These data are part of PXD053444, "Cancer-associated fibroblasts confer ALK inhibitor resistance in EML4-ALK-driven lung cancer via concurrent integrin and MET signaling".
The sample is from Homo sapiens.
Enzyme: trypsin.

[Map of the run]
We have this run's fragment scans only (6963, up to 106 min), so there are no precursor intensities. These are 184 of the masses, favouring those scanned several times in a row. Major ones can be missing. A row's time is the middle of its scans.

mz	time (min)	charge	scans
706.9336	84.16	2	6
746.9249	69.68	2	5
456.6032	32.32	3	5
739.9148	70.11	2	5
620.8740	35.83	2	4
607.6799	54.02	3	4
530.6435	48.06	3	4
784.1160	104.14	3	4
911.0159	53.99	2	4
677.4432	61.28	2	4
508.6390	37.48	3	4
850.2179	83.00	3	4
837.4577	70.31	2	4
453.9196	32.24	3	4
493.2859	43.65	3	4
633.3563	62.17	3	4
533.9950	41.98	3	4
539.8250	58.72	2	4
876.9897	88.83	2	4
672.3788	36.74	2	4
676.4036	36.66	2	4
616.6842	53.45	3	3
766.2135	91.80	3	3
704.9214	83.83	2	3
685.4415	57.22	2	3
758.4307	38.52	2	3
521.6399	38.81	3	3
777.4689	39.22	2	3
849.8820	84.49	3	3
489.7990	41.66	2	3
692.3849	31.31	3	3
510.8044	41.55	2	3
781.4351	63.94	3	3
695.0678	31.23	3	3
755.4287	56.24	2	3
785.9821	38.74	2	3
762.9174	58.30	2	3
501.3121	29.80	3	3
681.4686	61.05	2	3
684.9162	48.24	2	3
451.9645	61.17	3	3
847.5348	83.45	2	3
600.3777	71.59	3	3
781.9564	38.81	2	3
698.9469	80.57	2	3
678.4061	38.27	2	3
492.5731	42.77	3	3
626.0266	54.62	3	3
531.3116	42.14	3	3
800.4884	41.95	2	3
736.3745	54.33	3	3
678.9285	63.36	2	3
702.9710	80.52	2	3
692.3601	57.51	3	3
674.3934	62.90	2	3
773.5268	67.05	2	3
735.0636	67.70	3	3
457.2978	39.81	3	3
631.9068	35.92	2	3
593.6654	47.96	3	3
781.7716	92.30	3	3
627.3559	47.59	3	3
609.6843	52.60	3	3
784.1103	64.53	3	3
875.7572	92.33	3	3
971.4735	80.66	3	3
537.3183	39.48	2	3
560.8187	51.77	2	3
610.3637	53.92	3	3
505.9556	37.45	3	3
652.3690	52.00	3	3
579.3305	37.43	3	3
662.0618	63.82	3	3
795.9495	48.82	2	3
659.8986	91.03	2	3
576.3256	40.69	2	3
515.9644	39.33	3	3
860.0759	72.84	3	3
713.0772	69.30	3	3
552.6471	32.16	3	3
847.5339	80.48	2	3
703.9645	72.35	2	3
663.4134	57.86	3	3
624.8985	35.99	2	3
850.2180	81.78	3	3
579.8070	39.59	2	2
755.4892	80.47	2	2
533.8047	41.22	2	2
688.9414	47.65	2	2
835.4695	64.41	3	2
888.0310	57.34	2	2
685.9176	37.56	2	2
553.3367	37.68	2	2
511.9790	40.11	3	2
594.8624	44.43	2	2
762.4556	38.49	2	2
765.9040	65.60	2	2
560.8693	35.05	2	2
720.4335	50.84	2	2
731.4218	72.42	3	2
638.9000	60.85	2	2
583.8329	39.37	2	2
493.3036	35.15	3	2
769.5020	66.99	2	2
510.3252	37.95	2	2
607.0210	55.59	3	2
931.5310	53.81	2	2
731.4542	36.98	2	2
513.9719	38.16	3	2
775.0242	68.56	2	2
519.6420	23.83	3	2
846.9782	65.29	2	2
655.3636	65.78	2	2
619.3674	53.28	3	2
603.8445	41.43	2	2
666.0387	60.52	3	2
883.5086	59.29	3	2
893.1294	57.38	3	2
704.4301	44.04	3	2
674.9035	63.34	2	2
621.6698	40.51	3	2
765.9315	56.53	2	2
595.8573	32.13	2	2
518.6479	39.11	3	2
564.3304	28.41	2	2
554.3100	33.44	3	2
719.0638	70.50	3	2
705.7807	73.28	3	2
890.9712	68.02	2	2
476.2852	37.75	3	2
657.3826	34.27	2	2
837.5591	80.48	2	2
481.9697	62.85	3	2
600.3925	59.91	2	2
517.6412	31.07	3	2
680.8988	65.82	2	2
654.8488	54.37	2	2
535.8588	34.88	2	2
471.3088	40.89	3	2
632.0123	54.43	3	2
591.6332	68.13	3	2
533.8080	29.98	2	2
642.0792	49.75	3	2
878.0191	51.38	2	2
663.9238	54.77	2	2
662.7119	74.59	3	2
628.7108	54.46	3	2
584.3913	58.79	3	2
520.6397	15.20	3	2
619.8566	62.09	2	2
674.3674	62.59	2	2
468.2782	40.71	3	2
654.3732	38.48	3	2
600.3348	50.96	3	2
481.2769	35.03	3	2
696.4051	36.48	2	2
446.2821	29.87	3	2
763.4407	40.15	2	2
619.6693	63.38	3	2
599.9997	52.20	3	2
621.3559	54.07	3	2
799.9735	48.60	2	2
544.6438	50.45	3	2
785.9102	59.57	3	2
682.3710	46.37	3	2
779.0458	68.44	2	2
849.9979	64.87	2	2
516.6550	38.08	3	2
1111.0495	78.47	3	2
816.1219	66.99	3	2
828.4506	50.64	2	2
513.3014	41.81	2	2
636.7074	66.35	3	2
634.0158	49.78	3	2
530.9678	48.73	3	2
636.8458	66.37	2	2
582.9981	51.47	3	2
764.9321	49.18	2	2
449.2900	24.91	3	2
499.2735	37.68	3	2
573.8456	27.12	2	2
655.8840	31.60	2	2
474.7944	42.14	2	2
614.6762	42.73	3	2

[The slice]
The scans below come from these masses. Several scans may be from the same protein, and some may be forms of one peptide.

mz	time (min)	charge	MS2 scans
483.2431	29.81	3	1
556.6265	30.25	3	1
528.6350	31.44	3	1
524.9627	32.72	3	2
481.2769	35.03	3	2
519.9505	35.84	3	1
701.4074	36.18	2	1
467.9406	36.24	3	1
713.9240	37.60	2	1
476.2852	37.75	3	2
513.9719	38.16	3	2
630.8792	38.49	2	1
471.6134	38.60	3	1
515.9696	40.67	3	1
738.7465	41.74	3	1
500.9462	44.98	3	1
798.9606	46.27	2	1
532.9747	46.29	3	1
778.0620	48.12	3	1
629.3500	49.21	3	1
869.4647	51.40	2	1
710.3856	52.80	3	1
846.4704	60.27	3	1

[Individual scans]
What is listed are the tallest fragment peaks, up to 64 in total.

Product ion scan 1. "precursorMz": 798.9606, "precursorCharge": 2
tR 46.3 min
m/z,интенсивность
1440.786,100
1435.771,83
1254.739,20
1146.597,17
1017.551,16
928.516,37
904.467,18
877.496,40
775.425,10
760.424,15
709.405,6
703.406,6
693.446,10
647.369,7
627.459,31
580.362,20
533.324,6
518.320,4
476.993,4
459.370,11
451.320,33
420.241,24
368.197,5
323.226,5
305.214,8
Annotation: {"cleaved tag": 305.214, "b1": 420.241, "y1": 451.320, "b2": 533.324, "y2": 580.362, "b3": 647.369, "y3": 693.446, "b4": 775.425, "b5": 904.467, "b6": 1017.551, "b7": 1146.597}
Peptide call: [TMTpro]-DLNQEIEK[TMTpro] (prob. 99%)
From: Leucine zipper protein 1 (LUZP1, Q86V48)

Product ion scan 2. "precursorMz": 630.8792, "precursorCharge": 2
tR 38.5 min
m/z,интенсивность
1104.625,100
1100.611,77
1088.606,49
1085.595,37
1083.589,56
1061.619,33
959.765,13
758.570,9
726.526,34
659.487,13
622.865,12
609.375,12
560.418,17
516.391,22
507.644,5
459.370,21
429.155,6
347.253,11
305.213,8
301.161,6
Annotation: -
Peptide call: unknown

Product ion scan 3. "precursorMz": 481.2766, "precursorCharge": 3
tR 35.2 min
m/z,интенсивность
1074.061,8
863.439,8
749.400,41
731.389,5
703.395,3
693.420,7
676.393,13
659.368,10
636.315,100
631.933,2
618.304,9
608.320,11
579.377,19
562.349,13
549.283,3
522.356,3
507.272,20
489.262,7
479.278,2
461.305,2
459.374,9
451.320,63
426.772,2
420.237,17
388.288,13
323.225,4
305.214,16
Annotation: {"cleaved tag": 305.214, "b1": 420.237, "y1": 451.320, "a2": 479.278, "b2-18": 489.262, "b2": 507.272, "y2-17": 562.349, "y2": 579.377, "a3": 608.320, "b3-18": 618.304, "b3": 636.315, "y3-17": 676.393, "y3": 693.420, "b4-18": 731.389, "b4": 749.400, "b5": 863.439}
Peptide call: [TMTpro]-DSELNQK[TMTpro] (prob. 99%)
From: Structural maintenance of chromosomes protein 1A (SMC1A, Q14683)

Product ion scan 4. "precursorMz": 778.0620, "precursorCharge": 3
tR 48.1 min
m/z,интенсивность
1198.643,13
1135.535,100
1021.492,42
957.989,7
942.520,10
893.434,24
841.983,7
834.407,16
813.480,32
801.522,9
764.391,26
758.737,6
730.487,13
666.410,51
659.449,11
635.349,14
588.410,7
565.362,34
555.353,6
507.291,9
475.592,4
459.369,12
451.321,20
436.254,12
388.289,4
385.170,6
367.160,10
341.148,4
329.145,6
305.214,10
Annotation: {"cleaved tag": 305.214, "internal AQE": 329.145, "internal PGTE": 385.170, "b1": 436.254, "y1": 451.321, "b2": 507.291, "y2": 565.362, "b3": 635.349, "y3": 666.410, "b4": 764.391, "y4": 813.480, "b5": 893.434, "y5": 942.520, "b6": 1021.492, "b7": 1135.535}
Peptide call: [TMTpro]-MAQEEQNPGTEFTNK[TMTpro] (prob. 99%)
From: Cytochrome P450 2S1 (CYP2S1, Q96SQ9)

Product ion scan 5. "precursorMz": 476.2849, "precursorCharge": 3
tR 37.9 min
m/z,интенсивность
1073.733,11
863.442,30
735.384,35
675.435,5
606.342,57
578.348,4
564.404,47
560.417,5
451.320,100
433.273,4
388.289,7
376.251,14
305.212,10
Annotation: {"cleaved tag": 305.212, "b1": 376.251, "y1": 451.320, "y2": 564.404, "a3": 578.348, "b3": 606.342, "y3-17": 675.435, "b4": 735.384, "b5": 863.442}
Peptide call: [TMTpro]-ATEEQLK[TMTpro] (prob. 99%)
From: Albumin (ALB, P02769, Bos taurus) (or a close relative), a common contaminant

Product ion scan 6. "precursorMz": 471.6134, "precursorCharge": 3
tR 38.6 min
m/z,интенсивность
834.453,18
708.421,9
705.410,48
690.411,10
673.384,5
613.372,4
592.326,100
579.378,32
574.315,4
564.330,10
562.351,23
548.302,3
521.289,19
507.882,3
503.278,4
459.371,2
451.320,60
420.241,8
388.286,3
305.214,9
Annotation: {"cleaved tag": 305.214, "b1": 420.241, "y1": 451.320, "b2-18": 503.278, "b2": 521.289, "y2-17": 562.351, "a3": 564.330, "b3-18": 574.315, "y2": 579.378, "b3": 592.326, "y3-18": 690.411, "b4": 705.410, "y3": 708.421, "b5": 834.453}
Peptide call: [TMTpro]-DTALEQK[TMTpro] (prob. 99%)
From: Microtubule-associated protein 1A (MAP1A, P78559)

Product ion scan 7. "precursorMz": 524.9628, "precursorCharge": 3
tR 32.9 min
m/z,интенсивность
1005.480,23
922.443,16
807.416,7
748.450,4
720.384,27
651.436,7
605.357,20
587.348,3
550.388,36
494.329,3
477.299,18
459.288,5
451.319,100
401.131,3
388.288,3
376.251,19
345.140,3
Annotation: {"internal TQD": 345.140, "b1": 376.251, "y1": 451.319, "b2-18": 459.288, "b2": 477.299, "y2": 550.388, "b3-18": 587.348, "b3": 605.357, "y3": 651.436, "b4": 720.384, "y4-18": 748.450, "b5": 807.416, "b6": 922.443, "b7-18": 1005.480}
Peptide call: [TMTpro]-ATQDSDTVK[TMTpro] (prob. 99%)
From: Torsin-1A-interacting protein 1 (TOR1AIP1, Q5JTV8)

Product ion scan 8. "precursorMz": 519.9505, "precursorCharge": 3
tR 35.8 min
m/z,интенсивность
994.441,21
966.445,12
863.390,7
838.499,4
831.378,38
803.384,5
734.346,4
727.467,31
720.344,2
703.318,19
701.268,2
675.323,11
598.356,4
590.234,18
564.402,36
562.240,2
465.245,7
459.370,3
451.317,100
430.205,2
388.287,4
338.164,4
Annotation: {"b4": 430.205, "y1": 451.317, "a5": 562.240, "y2": 564.402, "b5": 590.234, "a6": 675.323, "b6": 703.318, "y3": 727.467, "a7": 803.384, "b7": 831.378, "y4-17": 838.499, "a8": 966.445, "b8": 994.441}
Peptide call: TGRDC[Carbamidomethyl]IQYIK[TMTpro] (prob. 99%)
From: Structural maintenance of chromosomes protein 1A (SMC1A, Q14683)

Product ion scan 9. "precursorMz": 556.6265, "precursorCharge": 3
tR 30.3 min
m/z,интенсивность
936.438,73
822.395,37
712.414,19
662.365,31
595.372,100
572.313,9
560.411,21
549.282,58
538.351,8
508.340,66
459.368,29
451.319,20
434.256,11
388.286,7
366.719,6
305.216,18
Annotation: {"cleaved tag": 305.216, "y4(2+)": 366.719, "b1": 434.256, "y1": 451.319, "y2": 508.340, "b2": 549.282, "y3": 595.372, "b3": 662.365, "b4": 822.395, "b5": 936.438}
Peptide call: [TMTpro]-EDLC[Carbamidomethyl]NHSGK[TMTpro] (prob. 99%)
From: Ras GTPase-activating protein 2 (RASA2, Q15283)

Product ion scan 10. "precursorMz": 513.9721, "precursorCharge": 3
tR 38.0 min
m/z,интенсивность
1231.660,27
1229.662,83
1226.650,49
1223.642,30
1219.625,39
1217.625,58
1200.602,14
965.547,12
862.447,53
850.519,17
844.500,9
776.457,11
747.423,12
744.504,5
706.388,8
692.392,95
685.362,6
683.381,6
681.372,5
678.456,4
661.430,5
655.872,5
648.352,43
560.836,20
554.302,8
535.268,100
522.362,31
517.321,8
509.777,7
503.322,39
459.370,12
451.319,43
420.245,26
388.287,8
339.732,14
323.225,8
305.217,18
Annotation: {"cleaved tag": 305.217, "y3(2+)": 339.732, "b1": 420.245, "y1": 451.319, "y6(2+)": 503.322, "b6(2+)": 509.777, "b2": 535.268, "y7(2+)": 560.836, "b3": 648.352, "y3-17": 661.430, "y3": 678.456, "b4": 747.423, "y4-17": 776.457, "b5": 862.447}
Peptide call: [TMTpro]-DDIVDRAK[TMTpro] (prob. 99%)
From: Glycine--tRNA ligase (GARS1, P41250)

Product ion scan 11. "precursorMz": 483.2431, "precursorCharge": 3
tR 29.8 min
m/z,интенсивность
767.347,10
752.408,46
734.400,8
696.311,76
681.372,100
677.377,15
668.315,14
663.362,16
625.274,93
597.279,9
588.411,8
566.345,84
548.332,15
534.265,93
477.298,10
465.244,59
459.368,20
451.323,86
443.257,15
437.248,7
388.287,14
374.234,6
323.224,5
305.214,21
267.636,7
Annotation: {"cleaved tag": 305.214, "a1": 437.248, "y1": 451.323, "b1": 465.244, "y2-18": 548.332, "y2": 566.345, "a2": 597.279, "b2": 625.274, "y3-18": 663.362, "a3": 668.315, "y3": 681.372, "b3": 696.311, "y4-18": 734.400, "y4": 752.408, "b4": 767.347}
Peptide call: [TMTpro]-C[Carbamidomethyl]C[Carbamidomethyl]AADDK[TMTpro] (prob. 99%)
From: Albumin (ALB, P02769, Bos taurus), a common contaminant

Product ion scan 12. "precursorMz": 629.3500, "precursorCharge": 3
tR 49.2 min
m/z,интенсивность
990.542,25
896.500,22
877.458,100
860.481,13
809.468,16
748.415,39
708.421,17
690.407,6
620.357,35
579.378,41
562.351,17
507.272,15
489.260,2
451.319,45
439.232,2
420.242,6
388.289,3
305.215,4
Annotation: {"cleaved tag": 305.215, "b1": 420.242, "y1": 451.319, "b2-18": 489.260, "b2": 507.272, "y2-17": 562.351, "y2": 579.378, "b3": 620.357, "y3-18": 690.407, "y3": 708.421, "b4": 748.415, "y4": 809.468, "b5": 877.458, "y5": 896.500, "b6": 990.542}
Peptide call: [TMTpro]-DSLQELSTEQK[TMTpro] (prob. 99%)
From: Nuclear pore complex protein Nup88 (NUP88, Q99567)

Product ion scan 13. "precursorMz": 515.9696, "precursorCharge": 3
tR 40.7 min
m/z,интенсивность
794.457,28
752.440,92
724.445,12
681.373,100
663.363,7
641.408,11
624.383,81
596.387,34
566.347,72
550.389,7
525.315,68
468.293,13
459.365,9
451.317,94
Annotation: {"y1": 451.317, "b4": 468.293, "b5": 525.315, "y2": 566.347, "a6": 596.387, "b6": 624.383, "y3-18": 663.363, "y3": 681.373, "a7": 724.445, "b7": 752.440, "y4": 794.457}
Peptide call: RPTLGVQLDDK[TMTpro] (prob. 99%)
From: THO complex subunit 5 (THOC5, Q13769)

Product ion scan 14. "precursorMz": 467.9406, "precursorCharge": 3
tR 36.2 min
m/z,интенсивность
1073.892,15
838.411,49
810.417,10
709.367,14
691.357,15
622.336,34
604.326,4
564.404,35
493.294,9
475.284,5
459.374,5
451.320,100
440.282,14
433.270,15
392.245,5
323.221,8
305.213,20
Annotation: {"cleaved tag": 305.213, "b1": 392.245, "y1": 451.320, "b2-18": 475.284, "b2": 493.294, "y2": 564.404, "b3-18": 604.326, "b3": 622.336, "b4-18": 691.357, "b4": 709.367, "a5": 810.417, "b5": 838.411}
Peptide call: [TMTpro]-STESELK[TMTpro] (prob. 99%)
From: DNA repair protein RAD50 (RAD50, Q92878)

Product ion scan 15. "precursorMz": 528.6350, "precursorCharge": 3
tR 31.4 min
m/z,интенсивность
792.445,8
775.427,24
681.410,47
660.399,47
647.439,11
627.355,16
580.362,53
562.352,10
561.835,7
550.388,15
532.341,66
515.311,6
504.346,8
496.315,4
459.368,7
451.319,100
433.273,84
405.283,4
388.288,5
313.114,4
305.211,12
Annotation: {"b1": 433.273, "y1": 451.319, "a2": 504.346, "b2-17": 515.311, "b2": 532.341, "y2-18": 562.352, "y2": 580.362, "b3": 660.399, "y3": 681.410, "b4": 775.427, "y4-17": 792.445}
Peptide call: [TMTpro]-QVQDQTEK[TMTpro] (prob. 99%)
From: Prothrombin (F2, P00735, Bos taurus), a common contaminant

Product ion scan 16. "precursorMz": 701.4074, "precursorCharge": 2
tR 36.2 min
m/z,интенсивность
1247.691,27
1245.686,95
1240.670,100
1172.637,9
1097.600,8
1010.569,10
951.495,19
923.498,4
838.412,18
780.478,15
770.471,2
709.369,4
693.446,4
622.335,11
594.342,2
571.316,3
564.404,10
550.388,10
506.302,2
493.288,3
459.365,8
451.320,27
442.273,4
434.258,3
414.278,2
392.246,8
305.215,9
The same neutral mass as scan 14, at another charge and at about the same time. Shared peaks include scan 14's b1, b2, b3, b4, b5, y1 and y2.
Annotation: {"cleaved tag": 305.215, "b1": 392.246, "y1": 451.320, "b2": 493.288, "y2": 564.404, "a3": 594.342, "b3": 622.335, "y3": 693.446, "b4": 709.369, "y4": 780.478, "b5": 838.412, "a6": 923.498, "b6": 951.495, "y6": 1010.569}
Peptide call: [TMTpro]-STESELK[TMTpro] (prob. 99%)
From: DNA repair protein RAD50 (RAD50, Q92878)

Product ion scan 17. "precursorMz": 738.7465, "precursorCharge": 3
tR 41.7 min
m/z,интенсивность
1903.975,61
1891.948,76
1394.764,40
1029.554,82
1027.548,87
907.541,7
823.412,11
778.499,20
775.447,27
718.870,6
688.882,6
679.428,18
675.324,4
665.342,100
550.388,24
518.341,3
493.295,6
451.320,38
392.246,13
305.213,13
Annotation: {"cleaved tag": 305.213, "b1": 392.246, "y1": 451.320, "b2": 493.295, "y2": 550.388, "b4": 665.342, "y3": 679.428, "b12(2+)": 718.870, "y12(2+)": 775.447, "y4": 778.499, "b6": 823.412, "y5": 907.541}
Peptide call: [TMTpro]-STGDGTLGRASEVEVK[TMTpro] (prob. 99%)
From: Leucine-rich repeat flightless-interacting protein 1 (LRRFIP1, Q32MZ4)

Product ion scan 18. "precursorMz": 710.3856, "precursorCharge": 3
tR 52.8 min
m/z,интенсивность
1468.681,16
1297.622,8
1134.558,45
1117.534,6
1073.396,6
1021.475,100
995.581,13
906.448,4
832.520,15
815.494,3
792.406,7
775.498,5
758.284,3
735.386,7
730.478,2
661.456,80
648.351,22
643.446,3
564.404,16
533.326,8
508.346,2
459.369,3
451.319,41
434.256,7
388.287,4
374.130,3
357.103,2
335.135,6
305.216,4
Annotation: {"cleaved tag": 305.216, "internal YGN": 335.135, "internal DSGN": 374.130, "b1": 434.256, "y1": 451.319, "b2": 533.326, "y2": 564.404, "y3-18": 643.446, "b3": 648.351, "y3": 661.456, "b4": 735.386, "y4": 775.498, "b5": 792.406, "y5-17": 815.494, "y5": 832.520, "b6": 906.448, "y6": 995.581, "b7": 1021.475, "b8-17": 1117.534, "b8": 1134.558, "b9": 1297.622, "b11": 1468.681}
Peptide call: [TMTpro]-EVDSGNDIYGNPIK[TMTpro] (prob. 99%)
From: Metalloproteinase inhibitor 2 (TIMP2, P16035)

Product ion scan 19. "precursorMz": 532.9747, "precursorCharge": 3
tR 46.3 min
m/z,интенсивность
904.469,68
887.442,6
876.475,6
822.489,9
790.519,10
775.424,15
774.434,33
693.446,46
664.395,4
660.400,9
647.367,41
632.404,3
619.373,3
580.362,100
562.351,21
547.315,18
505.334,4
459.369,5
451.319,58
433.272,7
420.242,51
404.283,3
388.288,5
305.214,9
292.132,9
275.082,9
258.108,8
The same neutral mass as scan 1, in a different charge state and at about the same time. Shared peaks include scan 1's b1, b3, b4, b5, y1, y2 and y3.
Annotation: {"internal QE": 258.108, "cleaved tag": 305.214, "b1": 420.242, "y1": 451.319, "a2": 505.334, "y2-18": 562.351, "y2": 580.362, "a3": 619.373, "b3": 647.367, "y3": 693.446, "b4": 775.424, "y4": 822.489, "a5": 876.475, "b5-17": 887.442, "b5": 904.469}
Peptide call: [TMTpro]-DLNQEIEK[TMTpro] (prob. 99%)
From: Leucine zipper protein 1 (LUZP1, Q86V48)

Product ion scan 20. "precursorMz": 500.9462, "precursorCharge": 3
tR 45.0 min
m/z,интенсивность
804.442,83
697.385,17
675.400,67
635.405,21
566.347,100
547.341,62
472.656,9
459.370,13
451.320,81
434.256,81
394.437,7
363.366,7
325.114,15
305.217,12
Annotation: {"cleaved tag": 305.217, "b1": 434.256, "y1": 451.320, "b2": 547.341, "y2": 566.347, "b3": 675.400, "y3": 697.385, "b4": 804.442}
Peptide call: [TMTpro]-ELQEMDK[TMTpro] (prob. 99%)
From: Rho GDP-dissociation inhibitor 2 (ARHGDIB, P52566)

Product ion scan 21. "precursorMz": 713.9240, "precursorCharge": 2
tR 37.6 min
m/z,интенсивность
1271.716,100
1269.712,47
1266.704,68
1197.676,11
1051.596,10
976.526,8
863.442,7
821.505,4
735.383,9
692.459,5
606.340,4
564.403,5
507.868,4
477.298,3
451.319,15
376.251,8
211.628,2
Same neutral mass as scan 5, in a different charge state and at about the same time. The peaks in common include that scan's b1, b3, b4, b5, y1 and y2.
Annotation: {"b1": 376.251, "y1": 451.319, "b2": 477.298, "y2": 564.403, "b3": 606.340, "y3": 692.459, "b4": 735.383, "y4": 821.505, "b5": 863.442, "b6": 976.526, "y6": 1051.596}
Peptide call: [TMTpro]-ATEEQLK[TMTpro] (prob. 99%)
From: Albumin (ALB, P02769, Bos taurus) (or a close relative), a common contaminant

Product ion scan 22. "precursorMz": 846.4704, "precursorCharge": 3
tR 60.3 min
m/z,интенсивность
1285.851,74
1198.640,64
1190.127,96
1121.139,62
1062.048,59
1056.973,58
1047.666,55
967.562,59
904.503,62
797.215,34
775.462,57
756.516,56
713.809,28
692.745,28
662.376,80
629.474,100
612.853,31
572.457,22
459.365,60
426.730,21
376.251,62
Annotation: -
Peptide call: unknown

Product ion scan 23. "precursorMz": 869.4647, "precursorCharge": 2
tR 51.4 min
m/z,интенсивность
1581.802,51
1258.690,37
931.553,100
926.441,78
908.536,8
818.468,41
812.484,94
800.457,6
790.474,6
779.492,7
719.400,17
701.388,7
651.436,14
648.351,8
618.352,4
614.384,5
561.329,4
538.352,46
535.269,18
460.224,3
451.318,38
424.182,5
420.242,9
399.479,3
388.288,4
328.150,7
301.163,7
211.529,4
Annotation: {"b1": 420.242, "y1": 451.318, "b2": 535.269, "y2": 614.384, "b3": 648.351, "y4": 812.484, "b5": 926.441}
Peptide call: [TMTpro]-DDIYDPTYK[TMTpro] (prob. 99%)
From: Stearoyl-CoA desaturase (SCD, O00767)

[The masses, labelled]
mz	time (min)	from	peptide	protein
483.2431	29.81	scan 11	[TMTpro]-C[Carbamidomethyl]C[Carbamidomethyl]AADDK[TMTpro]	ALB of Bos taurus, a contaminant
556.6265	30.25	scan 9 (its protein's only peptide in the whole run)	[TMTpro]-EDLC[Carbamidomethyl]NHSGK[TMTpro]	RASA2 (rests on one peptide)
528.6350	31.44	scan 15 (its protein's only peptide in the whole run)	[TMTpro]-QVQDQTEK[TMTpro]	F2 of Bos taurus, a contaminant (rests on one peptide)
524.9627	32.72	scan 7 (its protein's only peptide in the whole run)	[TMTpro]-ATQDSDTVK[TMTpro]	TOR1AIP1 (rests on one peptide)
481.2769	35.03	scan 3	[TMTpro]-DSELNQK[TMTpro]	SMC1A
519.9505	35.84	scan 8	TGRDC[Carbamidomethyl]IQYIK[TMTpro]	SMC1A
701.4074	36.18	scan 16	[TMTpro]-STESELK[TMTpro]	RAD50
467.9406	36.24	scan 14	[TMTpro]-STESELK[TMTpro]	RAD50
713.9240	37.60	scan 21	[TMTpro]-ATEEQLK[TMTpro]	ALB of Bos taurus (or a close relative), a contaminant
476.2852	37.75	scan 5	[TMTpro]-ATEEQLK[TMTpro]	ALB of Bos taurus (or a close relative), a contaminant
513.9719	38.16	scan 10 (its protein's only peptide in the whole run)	[TMTpro]-DDIVDRAK[TMTpro]	GARS1 (rests on one peptide)
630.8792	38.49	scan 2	unknown	-
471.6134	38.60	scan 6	[TMTpro]-DTALEQK[TMTpro]	MAP1A
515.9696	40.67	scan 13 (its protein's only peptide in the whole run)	RPTLGVQLDDK[TMTpro]	THOC5 (rests on one peptide)
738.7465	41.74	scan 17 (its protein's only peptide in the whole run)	[TMTpro]-STGDGTLGRASEVEVK[TMTpro]	LRRFIP1 (rests on one peptide)
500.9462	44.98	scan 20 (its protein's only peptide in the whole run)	[TMTpro]-ELQEMDK[TMTpro]	ARHGDIB (rests on one peptide)
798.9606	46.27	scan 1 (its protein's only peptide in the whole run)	[TMTpro]-DLNQEIEK[TMTpro]	LUZP1 (rests on one peptide)
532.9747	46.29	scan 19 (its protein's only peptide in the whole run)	[TMTpro]-DLNQEIEK[TMTpro]	LUZP1 (rests on one peptide)
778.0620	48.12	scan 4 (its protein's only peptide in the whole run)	[TMTpro]-MAQEEQNPGTEFTNK[TMTpro]	CYP2S1 (rests on one peptide)
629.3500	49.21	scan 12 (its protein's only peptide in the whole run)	[TMTpro]-DSLQELSTEQK[TMTpro]	NUP88 (rests on one peptide)
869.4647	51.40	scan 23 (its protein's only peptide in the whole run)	[TMTpro]-DDIYDPTYK[TMTpro]	SCD (rests on one peptide)
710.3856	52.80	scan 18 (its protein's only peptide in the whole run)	[TMTpro]-EVDSGNDIYGNPIK[TMTpro]	TIMP2 (rests on one peptide)
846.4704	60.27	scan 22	unknown	-

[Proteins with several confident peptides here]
- Scans 3 and 8: 2 peptides of Structural maintenance of chromosomes protein 1A (SMC1A, Q14683). These scans cover residues 288-294 and 552-561 of its 1233 residues.
- Scans 5, 11 and 21: 2 peptides of Albumin (ALB, P02769, Bos taurus), a common contaminant. These scans cover residues 562-568 and 581-587 of its 607 residues. 1 of the peptides could also come from a close relative.